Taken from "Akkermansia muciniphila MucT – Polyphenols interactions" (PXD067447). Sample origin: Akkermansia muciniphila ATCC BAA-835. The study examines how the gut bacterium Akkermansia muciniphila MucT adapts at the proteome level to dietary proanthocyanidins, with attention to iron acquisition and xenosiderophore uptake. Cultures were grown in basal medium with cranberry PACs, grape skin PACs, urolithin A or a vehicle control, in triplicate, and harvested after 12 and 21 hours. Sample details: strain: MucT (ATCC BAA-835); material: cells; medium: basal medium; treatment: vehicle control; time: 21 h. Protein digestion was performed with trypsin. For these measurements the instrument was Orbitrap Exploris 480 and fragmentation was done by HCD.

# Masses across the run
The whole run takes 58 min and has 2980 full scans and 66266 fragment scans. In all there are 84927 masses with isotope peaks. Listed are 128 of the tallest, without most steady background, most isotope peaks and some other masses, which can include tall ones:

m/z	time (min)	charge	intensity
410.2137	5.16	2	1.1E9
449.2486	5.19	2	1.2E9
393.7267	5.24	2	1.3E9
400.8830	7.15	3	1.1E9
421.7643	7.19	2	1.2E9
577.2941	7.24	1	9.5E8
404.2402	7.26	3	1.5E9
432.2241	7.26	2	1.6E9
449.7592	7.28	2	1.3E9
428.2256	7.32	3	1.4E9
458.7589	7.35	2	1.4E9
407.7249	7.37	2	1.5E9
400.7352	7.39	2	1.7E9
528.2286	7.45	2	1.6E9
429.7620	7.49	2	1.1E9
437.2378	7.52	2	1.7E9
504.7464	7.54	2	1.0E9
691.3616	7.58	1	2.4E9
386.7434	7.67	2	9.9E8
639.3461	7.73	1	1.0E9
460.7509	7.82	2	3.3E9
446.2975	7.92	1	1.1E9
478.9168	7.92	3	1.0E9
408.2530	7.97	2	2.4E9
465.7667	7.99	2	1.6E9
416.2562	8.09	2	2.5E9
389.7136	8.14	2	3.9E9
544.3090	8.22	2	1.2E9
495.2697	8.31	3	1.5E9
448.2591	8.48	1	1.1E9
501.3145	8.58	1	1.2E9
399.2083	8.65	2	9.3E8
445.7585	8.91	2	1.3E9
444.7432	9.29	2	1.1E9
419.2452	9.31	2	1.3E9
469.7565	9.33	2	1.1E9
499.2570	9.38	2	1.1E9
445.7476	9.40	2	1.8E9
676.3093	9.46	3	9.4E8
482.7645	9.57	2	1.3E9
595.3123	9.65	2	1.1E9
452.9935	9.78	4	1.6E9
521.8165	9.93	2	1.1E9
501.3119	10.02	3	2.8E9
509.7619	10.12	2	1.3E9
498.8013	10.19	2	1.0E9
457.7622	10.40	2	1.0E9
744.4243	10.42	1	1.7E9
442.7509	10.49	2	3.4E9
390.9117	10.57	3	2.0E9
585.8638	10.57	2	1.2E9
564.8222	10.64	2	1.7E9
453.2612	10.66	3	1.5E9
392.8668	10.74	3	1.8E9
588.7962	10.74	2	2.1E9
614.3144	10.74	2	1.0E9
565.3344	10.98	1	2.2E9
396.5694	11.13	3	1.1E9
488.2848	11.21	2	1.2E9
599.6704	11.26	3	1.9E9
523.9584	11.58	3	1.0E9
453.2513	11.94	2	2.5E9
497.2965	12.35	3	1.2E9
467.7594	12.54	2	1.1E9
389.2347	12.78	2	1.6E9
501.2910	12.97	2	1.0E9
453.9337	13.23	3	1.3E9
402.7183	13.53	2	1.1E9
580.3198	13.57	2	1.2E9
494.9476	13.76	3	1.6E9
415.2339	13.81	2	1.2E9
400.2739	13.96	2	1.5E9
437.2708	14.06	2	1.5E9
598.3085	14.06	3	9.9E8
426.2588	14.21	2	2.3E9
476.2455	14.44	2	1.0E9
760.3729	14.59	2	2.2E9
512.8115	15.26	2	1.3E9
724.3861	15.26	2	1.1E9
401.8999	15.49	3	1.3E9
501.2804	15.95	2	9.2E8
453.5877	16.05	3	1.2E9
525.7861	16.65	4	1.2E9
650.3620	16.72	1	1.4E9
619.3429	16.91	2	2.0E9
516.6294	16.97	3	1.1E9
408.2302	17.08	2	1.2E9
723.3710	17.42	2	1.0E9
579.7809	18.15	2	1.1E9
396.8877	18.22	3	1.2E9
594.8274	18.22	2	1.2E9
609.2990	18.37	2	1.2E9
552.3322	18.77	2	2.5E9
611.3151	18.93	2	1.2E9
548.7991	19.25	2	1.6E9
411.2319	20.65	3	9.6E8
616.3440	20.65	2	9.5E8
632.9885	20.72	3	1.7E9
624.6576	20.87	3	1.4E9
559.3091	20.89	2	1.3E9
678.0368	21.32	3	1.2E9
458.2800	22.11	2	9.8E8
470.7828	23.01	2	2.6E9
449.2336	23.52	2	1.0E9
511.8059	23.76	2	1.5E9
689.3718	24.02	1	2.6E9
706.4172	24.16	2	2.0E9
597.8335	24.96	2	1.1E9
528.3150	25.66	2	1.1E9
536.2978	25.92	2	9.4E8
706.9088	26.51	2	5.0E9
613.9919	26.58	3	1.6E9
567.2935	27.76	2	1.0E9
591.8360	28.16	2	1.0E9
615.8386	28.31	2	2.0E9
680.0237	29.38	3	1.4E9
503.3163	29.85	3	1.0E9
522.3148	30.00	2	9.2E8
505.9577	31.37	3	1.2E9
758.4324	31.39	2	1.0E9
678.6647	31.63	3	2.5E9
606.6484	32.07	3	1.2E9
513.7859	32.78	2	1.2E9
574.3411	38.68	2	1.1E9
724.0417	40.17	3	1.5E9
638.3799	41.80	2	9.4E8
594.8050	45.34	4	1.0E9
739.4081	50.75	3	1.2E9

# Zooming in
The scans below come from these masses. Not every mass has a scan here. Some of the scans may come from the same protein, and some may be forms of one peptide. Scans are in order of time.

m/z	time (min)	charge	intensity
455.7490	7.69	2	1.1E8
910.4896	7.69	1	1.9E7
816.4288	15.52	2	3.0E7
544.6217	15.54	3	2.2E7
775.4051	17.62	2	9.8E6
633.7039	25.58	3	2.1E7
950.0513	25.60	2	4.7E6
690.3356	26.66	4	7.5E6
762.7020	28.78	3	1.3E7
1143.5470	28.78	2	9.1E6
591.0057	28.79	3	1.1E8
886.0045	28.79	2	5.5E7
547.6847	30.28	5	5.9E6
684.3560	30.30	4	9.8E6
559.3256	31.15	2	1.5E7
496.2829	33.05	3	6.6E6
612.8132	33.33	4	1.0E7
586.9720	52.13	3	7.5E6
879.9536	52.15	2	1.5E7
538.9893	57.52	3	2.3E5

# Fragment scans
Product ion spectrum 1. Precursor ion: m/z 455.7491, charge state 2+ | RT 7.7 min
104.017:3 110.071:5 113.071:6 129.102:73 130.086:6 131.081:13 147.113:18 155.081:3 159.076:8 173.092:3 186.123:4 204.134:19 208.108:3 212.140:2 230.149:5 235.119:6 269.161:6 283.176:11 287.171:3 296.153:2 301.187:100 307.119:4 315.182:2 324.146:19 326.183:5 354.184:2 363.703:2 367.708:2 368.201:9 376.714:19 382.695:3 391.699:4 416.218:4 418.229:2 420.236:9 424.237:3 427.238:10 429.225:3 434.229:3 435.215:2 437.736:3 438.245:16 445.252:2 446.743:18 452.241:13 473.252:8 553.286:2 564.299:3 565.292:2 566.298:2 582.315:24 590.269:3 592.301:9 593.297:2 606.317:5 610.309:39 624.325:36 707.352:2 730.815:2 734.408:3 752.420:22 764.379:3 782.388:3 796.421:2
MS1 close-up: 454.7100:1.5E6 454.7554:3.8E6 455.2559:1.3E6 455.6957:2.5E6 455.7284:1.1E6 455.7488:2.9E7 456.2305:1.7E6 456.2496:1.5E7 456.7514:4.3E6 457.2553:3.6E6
Potential peptides:
- GTKWHPGK (99%)
Fragment assignments: 110.071 [Imm-H] | 129.102 [y1-H2O] | 130.086 [y1-NH3] | 131.081 [a2] | 147.113 [y1] | 155.081 [internal-PG] | 159.076 [b2] | 186.123 [y2-H2O] | 204.134 [y2] | 212.140 [internal-TK-H2O] | 230.149 [internal-TK] | 235.119 [internal-HP] | 269.161 [b3-H2O] | 283.176 [y3-H2O] | 287.171 [b3] | 296.153 [internal-WH-CO] | 301.187 [y3] | 315.182 [internal-KW] | 324.146 [internal-WH] | 354.184 [b6++] | 368.201 [y6-NH3++] | 376.714 [y6++] | 382.695 [b7++] | 418.229 [y7-H2O++] | 420.236 [y4-H2O] | 427.238 [y7++] | 438.245 [y4] | 446.743 [prec-H2O++] | 452.241 [internal-KWH] | 473.252 [b4] | 553.286 [internal-TKWH] | 582.315 [a5] | 592.301 [b5-H2O] | 610.309 [b5] | 624.325 [y5] | 752.420 [y6] | 764.379 [b7]

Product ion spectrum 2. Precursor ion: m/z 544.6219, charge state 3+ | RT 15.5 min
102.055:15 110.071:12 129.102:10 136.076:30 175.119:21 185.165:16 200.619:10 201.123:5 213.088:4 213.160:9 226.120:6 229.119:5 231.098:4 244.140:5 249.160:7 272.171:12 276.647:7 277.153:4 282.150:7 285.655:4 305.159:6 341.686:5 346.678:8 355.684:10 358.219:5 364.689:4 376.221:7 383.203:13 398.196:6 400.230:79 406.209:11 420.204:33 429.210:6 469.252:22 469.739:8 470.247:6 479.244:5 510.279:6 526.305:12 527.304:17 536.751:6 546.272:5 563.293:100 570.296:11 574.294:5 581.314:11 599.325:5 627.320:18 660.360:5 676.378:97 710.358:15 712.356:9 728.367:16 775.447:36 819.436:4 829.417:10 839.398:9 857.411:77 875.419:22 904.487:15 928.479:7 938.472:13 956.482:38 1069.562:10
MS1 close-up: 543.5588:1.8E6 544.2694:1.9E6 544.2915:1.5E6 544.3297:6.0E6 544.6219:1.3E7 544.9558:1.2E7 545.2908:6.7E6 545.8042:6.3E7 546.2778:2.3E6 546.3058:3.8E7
Potential peptides:
- RSPQTGTEVIYPQR (99%)
Fragment assignments: 102.055 [Imm-E] | 136.076 [Imm-Y] | 175.119 [y1] | 185.165 [internal-VI-CO] | 200.619 [y3++] | 201.123 [internal-EV-CO] | 213.088 [internal-TE-H2O] | 213.160 [internal-VI] | 226.120 [internal-PQ] | 229.119 [internal-EV] | 231.098 [internal-TE] | 244.140 [b2] | 249.160 [internal-IY-CO] | 276.647 [b5-H2O++] | 277.153 [internal-IY] | 282.150 [y4++] | 285.655 [b5++] | 305.159 [b6-H2O++] | 355.684 [b7-H2O++] | 364.689 [b7++] | 376.221 [internal-VIY] | 383.203 [y3-NH3] | 400.230 [y3] | 420.204 [b8-H2O++] | 429.210 [b8++] | 469.252 [b4] | 469.739 [b9-H2O++] | 546.272 [y4-NH3] | 563.293 [y4] | 570.296 [b5] | 599.325 [a6] | 627.320 [b6] | 676.378 [y5] | 710.358 [b7-H2O] | 728.367 [b7] | 775.447 [y6] | 829.417 [a8] | 839.398 [b8-H2O] | 857.411 [b8] | 904.487 [y7] | 928.479 [a9] | 938.472 [b9-H2O] | 956.482 [b9] | 1069.562 [b10]

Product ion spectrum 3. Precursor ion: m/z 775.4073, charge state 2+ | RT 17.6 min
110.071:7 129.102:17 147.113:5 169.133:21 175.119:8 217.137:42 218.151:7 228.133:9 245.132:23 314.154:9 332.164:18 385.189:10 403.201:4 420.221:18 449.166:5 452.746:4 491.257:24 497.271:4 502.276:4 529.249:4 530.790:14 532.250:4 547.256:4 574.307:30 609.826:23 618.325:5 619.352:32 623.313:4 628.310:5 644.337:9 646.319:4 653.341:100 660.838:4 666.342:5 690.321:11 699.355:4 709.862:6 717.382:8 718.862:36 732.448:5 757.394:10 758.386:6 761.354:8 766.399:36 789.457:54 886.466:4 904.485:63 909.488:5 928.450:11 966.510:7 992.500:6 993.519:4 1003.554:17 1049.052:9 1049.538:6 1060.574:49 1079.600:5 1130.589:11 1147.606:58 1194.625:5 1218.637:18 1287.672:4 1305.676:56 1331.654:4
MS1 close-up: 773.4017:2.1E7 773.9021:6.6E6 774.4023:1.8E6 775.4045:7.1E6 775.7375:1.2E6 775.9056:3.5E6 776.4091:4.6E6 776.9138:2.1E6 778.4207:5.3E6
Potential peptides:
- LMSASGVDGIKAGTSR (99%)
Fragment assignments: 175.119 [y1] | 217.137 [a2] | 245.132 [b2] | 314.154 [b3-H2O] | 332.164 [b3] | 385.189 [b4-H2O] | 403.201 [b4] | 420.221 [y4] | 452.746 [y9++] | 491.257 [y5] | 502.276 [y10++] | 529.249 [b6-H2O] | 530.790 [y11++] | 547.256 [b6] | 574.307 [y12++] | 609.826 [y13++] | 618.325 [a7] | 619.352 [y6] | 628.310 [b7-H2O] | 644.337 [y14-H2O++] | 646.319 [b7] | 653.341 [y14++] | 709.862 [y15-H2O++] | 718.862 [y15++] | 761.354 [b8] | 766.399 [prec-H2O++] | 789.457 [y8] | 886.466 [y9-H2O] | 904.485 [y9] | 1003.554 [y10] | 1060.574 [y11] | 1130.589 [b12] | 1147.606 [y12] | 1218.637 [y13] | 1287.672 [y14-H2O] | 1305.676 [y14]

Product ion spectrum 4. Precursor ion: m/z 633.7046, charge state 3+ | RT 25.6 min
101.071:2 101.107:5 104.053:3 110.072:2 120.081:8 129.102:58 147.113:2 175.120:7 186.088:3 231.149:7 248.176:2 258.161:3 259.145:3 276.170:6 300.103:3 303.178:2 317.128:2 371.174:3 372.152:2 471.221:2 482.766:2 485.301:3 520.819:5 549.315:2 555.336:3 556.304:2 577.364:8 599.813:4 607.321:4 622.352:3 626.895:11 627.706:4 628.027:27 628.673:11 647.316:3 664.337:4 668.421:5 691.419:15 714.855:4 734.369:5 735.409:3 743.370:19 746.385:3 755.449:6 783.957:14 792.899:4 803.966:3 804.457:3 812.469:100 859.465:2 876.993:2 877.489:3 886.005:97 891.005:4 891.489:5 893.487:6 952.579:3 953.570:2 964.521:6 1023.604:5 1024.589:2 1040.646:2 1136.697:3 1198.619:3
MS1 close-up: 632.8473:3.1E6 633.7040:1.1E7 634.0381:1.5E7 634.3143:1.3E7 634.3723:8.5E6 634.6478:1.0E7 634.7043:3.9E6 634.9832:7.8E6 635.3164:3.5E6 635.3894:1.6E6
Potential peptides:
- KFGGQEVIAGNIIIRQR (99%)
Fragment assignments: 101.071 [Imm-Q] | 101.107 [a1] | 120.081 [Imm-F] | 175.120 [y1] | 248.176 [a2] | 258.161 [b2-H2O] | 259.145 [b2-NH3] | 276.170 [b2] | 303.178 [y2] | 372.152 [internal-GGQE] | 485.301 [y8++] | 520.819 [y9++] | 555.336 [y4-NH3] | 577.364 [y10++] | 626.895 [y11++] | 627.706 [prec-H2O+++] | 628.027 [prec-NH3+++] | 647.316 [b6] | 668.421 [y5-NH3] | 691.419 [y12++] | 746.385 [b7] | 755.449 [y13++] | 783.957 [y14++] | 803.966 [y15-NH3++] | 812.469 [y15++] | 859.465 [b8] | 876.993 [y16-H2O++] | 877.489 [y16-NH3++] | 886.005 [y16++] | 952.579 [y8-NH3] | 1023.604 [y9-NH3] | 1040.646 [y9] | 1136.697 [y10-NH3]
Apparently also in the isolation window: QGMVGTESFAGTKGEFVR (3+, m/z 634.31): 186.088 [b2] | 317.128 [b3] | 607.321 [y5] | 893.487 [y8] | 964.521 [y9] | 1198.619 [y11]

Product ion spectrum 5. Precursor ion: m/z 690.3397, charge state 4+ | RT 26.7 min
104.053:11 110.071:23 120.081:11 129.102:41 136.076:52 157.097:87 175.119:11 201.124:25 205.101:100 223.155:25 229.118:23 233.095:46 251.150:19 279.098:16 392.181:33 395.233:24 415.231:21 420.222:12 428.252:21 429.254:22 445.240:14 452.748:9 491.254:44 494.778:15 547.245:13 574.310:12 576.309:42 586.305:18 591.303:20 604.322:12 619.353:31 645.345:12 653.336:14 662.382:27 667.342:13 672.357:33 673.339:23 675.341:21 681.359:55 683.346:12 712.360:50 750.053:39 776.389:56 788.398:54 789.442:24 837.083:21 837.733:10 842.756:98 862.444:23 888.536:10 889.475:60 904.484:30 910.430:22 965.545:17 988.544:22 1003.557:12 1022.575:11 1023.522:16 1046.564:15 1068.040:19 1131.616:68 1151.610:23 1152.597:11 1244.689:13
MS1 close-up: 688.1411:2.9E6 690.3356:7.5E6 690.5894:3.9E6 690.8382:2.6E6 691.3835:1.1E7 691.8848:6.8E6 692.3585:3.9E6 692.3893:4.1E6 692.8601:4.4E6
Against scan 3, this peptide measures about 1208.53 Da heavier. Shared peaks include scan 3's y5, y6, y8, y9, y9++, y10, y12++ and y14++.
Potential peptides:
- TMYDISNNNRLMSASGVDGIKAGTSR (99%)
Fragment assignments: 104.053 [Imm-M] | 129.102 [internal-GV-CO] | 136.076 [Imm-Y] | 157.097 [internal-GV] | 175.119 [y1] | 201.124 [internal-IS] | 205.101 [a2] | 229.118 [internal-DI] | 233.095 [b2] | 279.098 [internal-YD] | 392.181 [internal-YDI] | 395.233 [y8++] | 420.222 [y4] | 452.748 [y9++] | 491.254 [y5] | 574.310 [y12++] | 619.353 [y6] | 645.345 [y19+++] | 653.336 [y14++] | 683.346 [y20+++] | 712.360 [y21+++] | 750.053 [y22+++] | 788.398 [y23+++] | 789.442 [y8] | 842.756 [y24+++] | 904.484 [y9] | 1003.557 [y10] | 1068.040 [y21++]

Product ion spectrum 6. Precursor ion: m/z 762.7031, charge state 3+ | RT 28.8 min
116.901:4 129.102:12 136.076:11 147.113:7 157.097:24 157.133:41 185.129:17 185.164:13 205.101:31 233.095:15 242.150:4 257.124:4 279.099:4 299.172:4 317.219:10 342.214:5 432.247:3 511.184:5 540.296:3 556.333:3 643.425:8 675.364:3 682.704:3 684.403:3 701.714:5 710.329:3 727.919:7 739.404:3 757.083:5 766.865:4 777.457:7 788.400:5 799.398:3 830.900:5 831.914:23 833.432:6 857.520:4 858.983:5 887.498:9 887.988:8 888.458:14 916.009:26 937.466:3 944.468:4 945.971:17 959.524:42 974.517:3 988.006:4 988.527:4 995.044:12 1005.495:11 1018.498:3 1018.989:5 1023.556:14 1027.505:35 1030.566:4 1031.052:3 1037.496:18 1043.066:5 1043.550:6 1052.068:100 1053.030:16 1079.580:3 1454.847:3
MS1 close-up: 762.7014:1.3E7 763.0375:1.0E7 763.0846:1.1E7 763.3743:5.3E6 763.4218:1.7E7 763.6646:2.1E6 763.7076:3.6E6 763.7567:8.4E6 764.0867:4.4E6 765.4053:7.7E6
Relative to scan 5, the neutral mass is about 472.24 Da lighter. Recurring here: that scan's b2. Shifted by that mass, divided by the ion's charge: that scan's y6 to 147.113 (y1 here), y9 to 432.247 (y4 here), y21++ to 831.914 (y16++ here).
Potential peptides:
- TMYDISNNNRLMSASGVDGIK (99%)
Fragment assignments: 129.102 [y1-H2O] | 136.076 [Imm-Y] | 147.113 [y1] | 205.101 [a2] | 233.095 [b2] | 317.219 [y3] | 432.247 [y4] | 511.184 [b4] | 675.364 [y7] | 788.400 [y15++] | 831.914 [y16++] | 833.432 [y9] | 888.458 [y17++] | 945.971 [y18++] | 1018.498 [y19-H2O++] | 1018.989 [y19-NH3++] | 1027.505 [y19++]
Apparently also in the isolation window: ALGGASGGYVSGPKEVVDVLRQK (3+, m/z 763.08): 185.129 [b2] | 242.150 [b3] | 299.172 [b4] | 643.425 [y5] | 857.520 [y7]

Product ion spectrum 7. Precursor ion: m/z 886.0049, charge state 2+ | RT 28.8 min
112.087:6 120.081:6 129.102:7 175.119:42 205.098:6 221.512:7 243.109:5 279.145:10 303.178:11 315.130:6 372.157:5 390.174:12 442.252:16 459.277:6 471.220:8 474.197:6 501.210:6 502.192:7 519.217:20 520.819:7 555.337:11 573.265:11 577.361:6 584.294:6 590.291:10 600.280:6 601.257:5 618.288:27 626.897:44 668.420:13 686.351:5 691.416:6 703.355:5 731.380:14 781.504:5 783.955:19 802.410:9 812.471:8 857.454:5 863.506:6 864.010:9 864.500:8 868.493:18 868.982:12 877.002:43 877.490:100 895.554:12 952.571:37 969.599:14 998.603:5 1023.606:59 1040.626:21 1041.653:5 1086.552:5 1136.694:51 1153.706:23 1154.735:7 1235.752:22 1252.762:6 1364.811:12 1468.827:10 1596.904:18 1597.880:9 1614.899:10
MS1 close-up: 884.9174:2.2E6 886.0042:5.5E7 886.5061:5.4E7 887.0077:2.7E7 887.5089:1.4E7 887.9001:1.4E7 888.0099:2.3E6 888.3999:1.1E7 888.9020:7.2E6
Relative to scan 4, the neutral mass is about 128.10 Da lighter. Shared peaks include scan 4's y2, y9, y9++, y10++, y11++, y12++, y14++ and y15++. Moved by the same mass: scan 4's b6 to 519.217 (b5 here), b7 to 618.288 (b6 here), b8 to 731.380 (b7 here).
Potential peptides:
- FGGQEVIAGNIIIRQR (99%)
Fragment assignments: 112.087 [Imm-R-NH3] | 120.081 [Imm-F] | 175.119 [y1] | 205.098 [b2] | 243.109 [internal-GGQ] | 303.178 [y2] | 315.130 [internal-GQE] | 390.174 [b4] | 442.252 [y3-NH3] | 459.277 [y3] | 501.210 [b5-H2O] | 502.192 [b5-NH3] | 519.217 [b5] | 520.819 [y9++] | 555.337 [y4-NH3] | 577.361 [y10++] | 590.291 [a6] | 600.280 [b6-H2O] | 601.257 [b6-NH3] | 618.288 [b6] | 626.897 [y11++] | 668.420 [y5-NH3] | 691.416 [y12++] | 731.380 [b7] | 781.504 [y6-NH3] | 783.955 [y14++] | 802.410 [b8] | 812.471 [y15++] | 877.002 [prec-H2O++] | 877.490 [prec-NH3++] | 895.554 [y7-NH3] | 952.571 [y8-NH3] | 969.599 [y8] | 1023.606 [y9-NH3] | 1040.626 [y9] | 1086.552 [b11] | 1136.694 [y10-NH3] | 1153.706 [y10] | 1235.752 [y11-NH3] | 1252.762 [y11] | 1364.811 [y12-NH3] | 1468.827 [b14] | 1596.904 [b15]

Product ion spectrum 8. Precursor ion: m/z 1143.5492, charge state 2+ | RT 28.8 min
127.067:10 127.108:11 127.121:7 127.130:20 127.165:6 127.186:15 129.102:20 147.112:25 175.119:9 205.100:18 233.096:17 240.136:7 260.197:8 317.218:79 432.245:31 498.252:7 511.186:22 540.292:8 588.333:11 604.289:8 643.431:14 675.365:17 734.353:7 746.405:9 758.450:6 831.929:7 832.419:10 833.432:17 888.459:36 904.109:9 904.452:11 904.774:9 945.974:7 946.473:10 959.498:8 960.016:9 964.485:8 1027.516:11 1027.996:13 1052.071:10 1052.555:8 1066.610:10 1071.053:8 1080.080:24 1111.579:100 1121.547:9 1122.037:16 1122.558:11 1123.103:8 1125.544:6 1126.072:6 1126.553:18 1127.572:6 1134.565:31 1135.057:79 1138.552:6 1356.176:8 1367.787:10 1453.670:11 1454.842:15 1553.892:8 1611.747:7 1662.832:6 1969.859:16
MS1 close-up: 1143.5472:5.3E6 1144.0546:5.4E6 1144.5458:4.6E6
Same neutral mass as scan 6, at another charge and at about the same time. Recurring here: scan 6's y3, y4, y7, y9, y16++, y17++, y18++ and y19++.
Potential peptides:
- TMYDISNNNRLMSASGVDGIK (99%)
Fragment assignments: 129.102 [y1-H2O] | 147.112 [y1] | 205.100 [a2] | 233.096 [b2] | 260.197 [y2] | 317.218 [y3] | 432.245 [y4] | 511.186 [b4] | 588.333 [y6] | 675.365 [y7] | 746.405 [y8] | 831.929 [y16++] | 833.432 [y9] | 888.459 [y17++] | 945.974 [y18++] | 946.473 [y10-H2O] | 964.485 [y10] | 1027.516 [y19++] | 1453.670 [b12] | 1611.747 [b14] | 1662.832 [y16] | 1969.859 [b18]

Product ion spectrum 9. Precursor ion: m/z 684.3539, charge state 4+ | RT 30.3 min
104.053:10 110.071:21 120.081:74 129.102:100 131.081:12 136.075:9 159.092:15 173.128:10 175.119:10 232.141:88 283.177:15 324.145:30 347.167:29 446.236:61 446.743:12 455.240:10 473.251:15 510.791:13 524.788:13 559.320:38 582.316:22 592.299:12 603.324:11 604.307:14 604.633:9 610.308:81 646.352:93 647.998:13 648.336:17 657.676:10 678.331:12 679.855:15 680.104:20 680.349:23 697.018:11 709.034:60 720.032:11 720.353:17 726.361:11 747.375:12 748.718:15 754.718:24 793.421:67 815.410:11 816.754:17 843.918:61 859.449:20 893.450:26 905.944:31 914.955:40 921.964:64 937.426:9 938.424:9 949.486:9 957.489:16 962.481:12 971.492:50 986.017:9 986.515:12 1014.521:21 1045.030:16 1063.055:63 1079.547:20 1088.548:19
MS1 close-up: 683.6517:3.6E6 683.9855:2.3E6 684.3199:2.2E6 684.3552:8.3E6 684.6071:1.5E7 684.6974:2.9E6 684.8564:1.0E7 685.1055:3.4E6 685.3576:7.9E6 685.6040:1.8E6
Potential peptides:
- GTKWHPGKGVGMGRDYTIFSLVDGR (99%)
Fragment assignments: 104.053 [Imm-M] | 110.071 [Imm-H] | 120.081 [Imm-F] | 131.081 [a2] | 136.075 [Imm-Y] | 159.092 [Imm-W] | 175.119 [y1] | 232.141 [y2] | 283.177 [internal-PGK] | 324.145 [internal-WH] | 347.167 [y3] | 446.236 [y4] | 446.743 [b8++] | 455.240 [b4-H2O] | 473.251 [b4] | 524.788 [b10++] | 559.320 [y5] | 582.316 [a5] | 592.299 [b5-H2O] | 610.308 [b5] | 646.352 [y6] | 647.998 [b18+++] | 648.336 [b18+++ 13C] | 657.676 [y18+++] | 679.855 [prec-H2O++++] | 680.104 [prec-NH3++++] | 680.349 [prec-NH3++++ 13C] | 697.018 [b19+++] | 709.034 [y20+++] | 754.718 [y21+++] | 793.421 [y7] | 815.410 [y14++] | 816.754 [y22+++] | 843.918 [y15++] | 859.449 [y23+++] | 893.450 [y16++] | 905.944 [b17-H2O++] | 914.955 [b17++] | 921.964 [y17++] | 962.481 [b18-H2O++] | 971.492 [b18++] | 986.017 [y18++] | 986.515 [y18++ 13C] | 1014.521 [y19++] | 1045.030 [b19++] | 1063.055 [y20++] | 1079.547 [b20-H2O++] | 1088.548 [b20++]

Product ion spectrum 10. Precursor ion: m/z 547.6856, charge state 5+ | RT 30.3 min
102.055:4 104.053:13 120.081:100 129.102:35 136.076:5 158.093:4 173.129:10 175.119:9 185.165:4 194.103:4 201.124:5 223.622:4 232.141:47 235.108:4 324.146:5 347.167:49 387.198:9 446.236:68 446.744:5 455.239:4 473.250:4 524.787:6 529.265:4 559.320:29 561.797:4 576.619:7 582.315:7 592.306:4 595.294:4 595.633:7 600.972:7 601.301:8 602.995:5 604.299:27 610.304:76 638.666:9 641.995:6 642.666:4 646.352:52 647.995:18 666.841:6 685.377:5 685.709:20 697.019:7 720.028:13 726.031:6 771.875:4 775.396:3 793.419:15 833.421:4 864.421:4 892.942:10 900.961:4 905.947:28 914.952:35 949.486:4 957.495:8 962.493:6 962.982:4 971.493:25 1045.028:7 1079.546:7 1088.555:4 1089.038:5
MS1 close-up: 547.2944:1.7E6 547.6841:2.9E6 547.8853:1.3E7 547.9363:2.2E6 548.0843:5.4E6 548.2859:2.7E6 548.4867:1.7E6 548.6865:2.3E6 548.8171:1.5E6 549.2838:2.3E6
Same neutral mass as scan 9, in a different charge state and at about the same time. Shared peaks include scan 9's b19+++, y1, y2, y3, y4, y5, y6 and y7.
Potential peptides:
- GTKWHPGKGVGMGRDYTIFSLVDGR (99%)
Fragment assignments: 104.053 [Imm-M] | 120.081 [Imm-F] | 136.076 [Imm-Y] | 158.093 [y1-NH3] | 173.129 [internal-SL-CO] | 175.119 [y1] | 201.124 [internal-SL] | 223.622 [y4++] | 232.141 [y2] | 235.108 [internal-FS] | 324.146 [internal-WH] | 347.167 [y3] | 446.236 [y4] | 446.744 [b8++] | 455.239 [b4-H2O] | 473.250 [b4] | 524.787 [b10++] | 559.320 [y5] | 576.619 [b16+++] | 582.315 [a5] | 592.306 [b5-H2O] | 610.304 [b5] | 646.352 [y6] | 647.995 [b18+++] | 697.019 [b19+++] | 726.031 [b20+++] | 793.419 [y7] | 864.421 [b16++] | 905.947 [b17-H2O++] | 914.952 [b17++] | 962.493 [b18-H2O++] | 962.982 [b18-NH3++] | 971.493 [b18++] | 1045.028 [b19++] | 1079.546 [b20-H2O++]

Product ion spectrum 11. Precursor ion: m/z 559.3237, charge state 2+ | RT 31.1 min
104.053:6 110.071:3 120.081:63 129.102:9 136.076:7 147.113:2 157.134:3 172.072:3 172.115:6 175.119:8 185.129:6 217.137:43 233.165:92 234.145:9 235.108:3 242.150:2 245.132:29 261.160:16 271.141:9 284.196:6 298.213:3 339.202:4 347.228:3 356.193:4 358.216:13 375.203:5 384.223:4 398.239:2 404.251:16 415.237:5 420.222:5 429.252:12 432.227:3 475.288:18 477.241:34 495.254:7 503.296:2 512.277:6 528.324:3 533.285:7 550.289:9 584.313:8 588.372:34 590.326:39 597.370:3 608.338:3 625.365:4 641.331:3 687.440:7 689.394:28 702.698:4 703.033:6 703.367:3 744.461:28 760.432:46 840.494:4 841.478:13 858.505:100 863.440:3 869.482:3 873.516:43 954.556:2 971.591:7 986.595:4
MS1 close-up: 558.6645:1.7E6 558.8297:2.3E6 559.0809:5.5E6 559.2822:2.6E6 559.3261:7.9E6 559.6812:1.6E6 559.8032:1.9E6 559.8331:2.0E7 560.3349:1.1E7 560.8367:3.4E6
Potential peptides:
- MIIAVLGSASR (99%)
Fragment assignments: 104.053 [Imm-M] | 175.119 [y1] | 217.137 [a2] | 245.132 [b2] | 284.196 [internal-IAV] | 298.213 [internal-IIA] | 358.216 [b3] | 420.222 [y4] | 429.252 [b4] | 477.241 [y5] | 528.324 [b5] | 590.326 [y6] | 689.394 [y7] | 760.432 [y8] | 873.516 [y9] | 986.595 [y10]

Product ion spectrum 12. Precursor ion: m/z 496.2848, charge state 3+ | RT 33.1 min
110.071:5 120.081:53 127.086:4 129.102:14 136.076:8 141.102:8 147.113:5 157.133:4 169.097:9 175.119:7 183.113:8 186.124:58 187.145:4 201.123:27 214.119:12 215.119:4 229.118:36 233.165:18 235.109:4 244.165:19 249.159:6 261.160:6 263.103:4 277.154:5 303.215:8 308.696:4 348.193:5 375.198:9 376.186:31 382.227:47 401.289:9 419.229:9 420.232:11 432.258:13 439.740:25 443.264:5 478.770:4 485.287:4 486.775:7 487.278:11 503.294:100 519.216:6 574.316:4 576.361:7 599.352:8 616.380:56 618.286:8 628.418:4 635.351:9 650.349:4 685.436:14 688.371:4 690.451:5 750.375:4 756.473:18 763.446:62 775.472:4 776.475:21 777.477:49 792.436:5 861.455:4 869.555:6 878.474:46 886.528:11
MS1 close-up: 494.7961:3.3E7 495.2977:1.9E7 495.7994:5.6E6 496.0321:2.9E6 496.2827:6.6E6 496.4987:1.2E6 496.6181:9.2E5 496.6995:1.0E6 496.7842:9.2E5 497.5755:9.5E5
Against scan 7, the neutral mass is about 284.16 Da lighter. Shared peaks include scan 7's b5, b6 and y1. Moved by the same mass: scan 7's y8 to 685.436 (y6 here), y9 to 756.473 (y7 here), y10 to 869.555 (y8 here).
Potential peptides:
- FGGQEVIAGNIIIR (90%)
Fragment assignments: 120.081 [Imm-F] | 175.119 [y1] | 401.289 [y3] | 519.216 [b5] | 618.286 [b6] | 628.418 [y5] | 685.436 [y6] | 756.473 [y7] | 869.555 [y8]

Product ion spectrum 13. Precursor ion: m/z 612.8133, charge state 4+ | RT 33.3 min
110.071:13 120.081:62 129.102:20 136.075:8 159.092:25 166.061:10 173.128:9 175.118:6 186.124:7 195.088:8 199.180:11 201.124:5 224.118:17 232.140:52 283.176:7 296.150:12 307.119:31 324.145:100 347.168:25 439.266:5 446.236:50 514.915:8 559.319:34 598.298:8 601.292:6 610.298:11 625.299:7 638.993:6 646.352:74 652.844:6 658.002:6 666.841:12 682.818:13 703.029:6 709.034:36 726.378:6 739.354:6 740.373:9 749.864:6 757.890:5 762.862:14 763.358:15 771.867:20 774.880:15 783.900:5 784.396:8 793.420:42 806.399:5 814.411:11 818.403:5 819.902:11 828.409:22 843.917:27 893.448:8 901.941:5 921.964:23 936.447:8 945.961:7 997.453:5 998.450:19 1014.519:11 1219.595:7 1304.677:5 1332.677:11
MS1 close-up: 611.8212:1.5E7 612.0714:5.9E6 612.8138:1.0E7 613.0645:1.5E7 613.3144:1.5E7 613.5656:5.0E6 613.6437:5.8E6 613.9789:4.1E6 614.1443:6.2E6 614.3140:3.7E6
Against scan 9, this peptide measures about 286.16 Da lighter. The peaks in common include scan 9's y5, y6, y7, y15++, y16++, y17++, y19++ and y20+++. Moved by the same mass, divided by the ion's charge: scan 9's b5 to 324.145 (b2 here), b17++ to 771.867 (b14++ here), b18++ to 828.409 (b15++ here), b19++ to 901.941 (b16++ here).
Potential peptides:
- WHPGKGVGMGRDYTIFSLVDGR (99%)
Fragment assignments: 110.071 [Imm-H] | 120.081 [Imm-F] | 136.075 [Imm-Y] | 159.092 [Imm-W] | 173.128 [internal-SL-CO] | 175.118 [y1] | 186.124 [internal-GK] | 201.124 [internal-SL] | 232.140 [y2] | 283.176 [internal-PGK] | 296.150 [a2] | 324.145 [b2] | 347.168 [y3] | 439.266 [internal-PGKGV] | 446.236 [y4] | 514.915 [b14+++] | 559.319 [y5] | 646.352 [y6] | 709.034 [y20+++] | 762.862 [b14-H2O++] | 763.358 [b14-NH3++] | 771.867 [b14++] | 793.420 [y7] | 806.399 [y14-H2O++] | 819.902 [b15-NH3++] | 828.409 [b15++] | 843.917 [y15++] | 893.448 [y16++] | 901.941 [b16++] | 921.964 [y17++] | 936.447 [b17-H2O++] | 1014.519 [y19++]

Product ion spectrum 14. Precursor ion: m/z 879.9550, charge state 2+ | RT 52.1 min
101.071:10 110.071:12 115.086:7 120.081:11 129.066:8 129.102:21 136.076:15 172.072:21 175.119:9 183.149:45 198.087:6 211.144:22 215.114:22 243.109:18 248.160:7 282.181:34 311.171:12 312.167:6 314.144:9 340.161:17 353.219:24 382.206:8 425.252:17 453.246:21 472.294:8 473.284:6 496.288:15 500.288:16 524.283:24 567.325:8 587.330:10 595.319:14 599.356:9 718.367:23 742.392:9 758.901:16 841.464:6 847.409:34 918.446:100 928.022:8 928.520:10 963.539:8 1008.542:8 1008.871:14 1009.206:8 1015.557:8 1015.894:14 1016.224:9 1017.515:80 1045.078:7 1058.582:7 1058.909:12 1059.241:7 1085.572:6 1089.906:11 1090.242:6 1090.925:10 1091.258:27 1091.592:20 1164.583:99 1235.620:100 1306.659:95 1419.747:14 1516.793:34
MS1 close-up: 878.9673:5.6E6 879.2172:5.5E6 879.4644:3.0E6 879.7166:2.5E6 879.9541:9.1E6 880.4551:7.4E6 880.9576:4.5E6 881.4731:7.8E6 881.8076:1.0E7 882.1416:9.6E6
Potential peptides:
- GGGAPIAAFVAEMNNLAR (99%)
Fragment assignments: 101.071 [internal-GA-CO] | 120.081 [Imm-F] | 129.066 [internal-GA] | 172.072 [b3] | 175.119 [y1] | 183.149 [internal-PI-CO] | 211.144 [internal-PI] | 215.114 [a4] | 243.109 [b4] | 282.181 [internal-API] | 312.167 [a5] | 340.161 [b5] | 353.219 [internal-APIA] | 425.252 [a6] | 453.246 [b6] | 473.284 [y4] | 496.288 [a7] | 500.288 [internal-PIAAF] | 524.283 [b7] | 567.325 [a8] | 587.330 [y5] | 595.319 [b8] | 599.356 [internal-PIAAFV] | 718.367 [y6] | 742.392 [b9] | 758.901 [y14++] | 841.464 [b10] | 847.409 [y7] | 918.446 [y8] | 1017.515 [y9] | 1164.583 [y10] | 1235.620 [y11] | 1306.659 [y12] | 1419.747 [y13] | 1516.793 [y14]

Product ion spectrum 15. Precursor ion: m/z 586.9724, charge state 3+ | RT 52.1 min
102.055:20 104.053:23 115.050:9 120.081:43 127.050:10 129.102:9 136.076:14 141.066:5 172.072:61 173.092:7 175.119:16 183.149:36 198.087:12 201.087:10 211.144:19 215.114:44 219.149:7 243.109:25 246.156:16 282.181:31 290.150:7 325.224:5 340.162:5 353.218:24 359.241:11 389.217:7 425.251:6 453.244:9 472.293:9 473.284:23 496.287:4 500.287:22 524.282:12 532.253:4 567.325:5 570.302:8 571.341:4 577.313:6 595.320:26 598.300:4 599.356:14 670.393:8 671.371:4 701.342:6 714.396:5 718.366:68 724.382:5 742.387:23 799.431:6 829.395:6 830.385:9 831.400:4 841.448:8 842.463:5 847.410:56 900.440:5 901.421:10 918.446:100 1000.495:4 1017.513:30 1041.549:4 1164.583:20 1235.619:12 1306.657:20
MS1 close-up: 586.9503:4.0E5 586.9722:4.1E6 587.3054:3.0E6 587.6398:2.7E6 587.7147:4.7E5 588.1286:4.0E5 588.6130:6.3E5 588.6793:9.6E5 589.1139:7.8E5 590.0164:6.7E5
Same neutral mass as scan 14, in a different charge state and at about the same time. The peaks in common include that scan's y4, y6, y7, y8, y9, y10, y11 and y12.
Potential peptides:
- GGGAPIAAFVAEMNNLAR (99%)
Fragment assignments: 102.055 [Imm-E] | 104.053 [Imm-M] | 115.050 [b2] | 120.081 [Imm-F] | 172.072 [b3] | 173.092 [internal-AE-CO] | 175.119 [y1] | 183.149 [internal-PI-CO] | 201.087 [internal-AE] | 211.144 [internal-PI] | 215.114 [a4] | 243.109 [b4] | 246.156 [y2] | 282.181 [internal-API] | 290.150 [internal-AAF] | 340.162 [b5] | 353.218 [internal-APIA] | 359.241 [y3] | 389.217 [internal-AAFV] | 425.251 [a6] | 453.244 [b6] | 473.284 [y4] | 496.287 [a7] | 500.287 [internal-PIAAF] | 524.282 [b7] | 567.325 [a8] | 570.302 [y5-NH3] | 577.313 [b8-H2O] | 595.320 [b8] | 599.356 [internal-PIAAFV] | 701.342 [y6-NH3] | 714.396 [a9] | 718.366 [y6] | 724.382 [b9-H2O] | 742.387 [b9] | 829.395 [y7-H2O] | 830.385 [y7-NH3] | 847.410 [y7] | 900.440 [y8-H2O] | 901.421 [y8-NH3] | 918.446 [y8] | 1000.495 [y9-NH3] | 1017.513 [y9] | 1164.583 [y10] | 1235.619 [y11] | 1306.657 [y12]

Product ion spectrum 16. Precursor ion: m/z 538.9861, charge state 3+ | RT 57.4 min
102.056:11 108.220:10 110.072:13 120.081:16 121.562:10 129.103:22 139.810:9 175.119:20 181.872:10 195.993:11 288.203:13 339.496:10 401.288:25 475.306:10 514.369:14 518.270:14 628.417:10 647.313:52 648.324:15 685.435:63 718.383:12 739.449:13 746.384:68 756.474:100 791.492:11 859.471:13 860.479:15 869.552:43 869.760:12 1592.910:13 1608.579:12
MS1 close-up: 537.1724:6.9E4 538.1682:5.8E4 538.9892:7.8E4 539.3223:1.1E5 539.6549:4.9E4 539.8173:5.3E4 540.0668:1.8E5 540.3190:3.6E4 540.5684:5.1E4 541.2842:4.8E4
Relative to scan 12, this peptide measures about 128.10 Da heavier. The peaks in common include scan 12's y1, y3, y5, y6, y7 and y8. Shifted by that mass: that scan's b5 to 647.313 (b6 here), b6 to 746.384 (b7 here).
Potential peptides:
- KFGGQEVIAGNIIIR (99%)
Fragment assignments: 102.056 [Imm-E] | 120.081 [Imm-F] | 175.119 [y1] | 288.203 [y2] | 401.288 [y3] | 514.369 [y4] | 518.270 [b5] | 628.417 [y5] | 647.313 [b6] | 685.435 [y6] | 739.449 [y7-NH3] | 746.384 [b7] | 756.474 [y7] | 859.471 [b8] | 869.552 [y8]

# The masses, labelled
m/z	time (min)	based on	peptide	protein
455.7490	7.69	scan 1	GTKWHPGK	rpmA
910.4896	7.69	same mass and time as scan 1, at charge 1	GTKWHPGK	rpmA
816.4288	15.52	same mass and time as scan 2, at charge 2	RSPQTGTEVIYPQR	Peptidase S11 D-alanyl-D-alanine carboxypeptidase 1 (B2UL29)
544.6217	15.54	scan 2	RSPQTGTEVIYPQR	Peptidase S11 D-alanyl-D-alanine carboxypeptidase 1 (B2UL29)
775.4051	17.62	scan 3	LMSASGVDGIKAGTSR	Peptidase S11 D-alanyl-D-alanine carboxypeptidase 1 (B2UL29)
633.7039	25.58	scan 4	KFGGQEVIAGNIIIRQR	rpmA
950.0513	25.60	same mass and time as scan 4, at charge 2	KFGGQEVIAGNIIIRQR	rpmA
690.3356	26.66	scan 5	TMYDISNNNRLMSASGVDGIKAGTSR	Peptidase S11 D-alanyl-D-alanine carboxypeptidase 1 (B2UL29)
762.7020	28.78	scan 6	TMYDISNNNRLMSASGVDGIK	Peptidase S11 D-alanyl-D-alanine carboxypeptidase 1 (B2UL29)
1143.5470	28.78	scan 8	TMYDISNNNRLMSASGVDGIK	Peptidase S11 D-alanyl-D-alanine carboxypeptidase 1 (B2UL29)
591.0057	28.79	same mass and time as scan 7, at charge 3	FGGQEVIAGNIIIRQR	rpmA
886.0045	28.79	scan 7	FGGQEVIAGNIIIRQR	rpmA
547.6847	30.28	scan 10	GTKWHPGKGVGMGRDYTIFSLVDGR	rpmA
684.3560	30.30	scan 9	GTKWHPGKGVGMGRDYTIFSLVDGR	rpmA
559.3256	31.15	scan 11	MIIAVLGSASR	Peptidase S11 D-alanyl-D-alanine carboxypeptidase 1 (B2UL29)
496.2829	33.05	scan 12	FGGQEVIAGNIIIR	rpmA
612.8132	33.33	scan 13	WHPGKGVGMGRDYTIFSLVDGR	rpmA
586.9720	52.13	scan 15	GGGAPIAAFVAEMNNLAR	Peptidase S11 D-alanyl-D-alanine carboxypeptidase 1 (B2UL29)
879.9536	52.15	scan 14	GGGAPIAAFVAEMNNLAR	Peptidase S11 D-alanyl-D-alanine carboxypeptidase 1 (B2UL29)
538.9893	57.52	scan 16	KFGGQEVIAGNIIIR	rpmA

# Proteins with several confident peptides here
- Scans 1, 4, 7, 9, 10, 12, 13 and 16: 7 peptides of Large ribosomal subunit protein bL27 (rpmA, B2UNV3). These scans cover residues 25-66 of its 87 residues.
- Scans 2, 3, 5, 6, 8, 11, 14 and 15: 6 peptides of Peptidase S11 D-alanyl-D-alanine carboxypeptidase 1 (Amuc_1480, B2UL29). These scans cover residues 133-150, 213-238 and 256-280 of its 323 residues.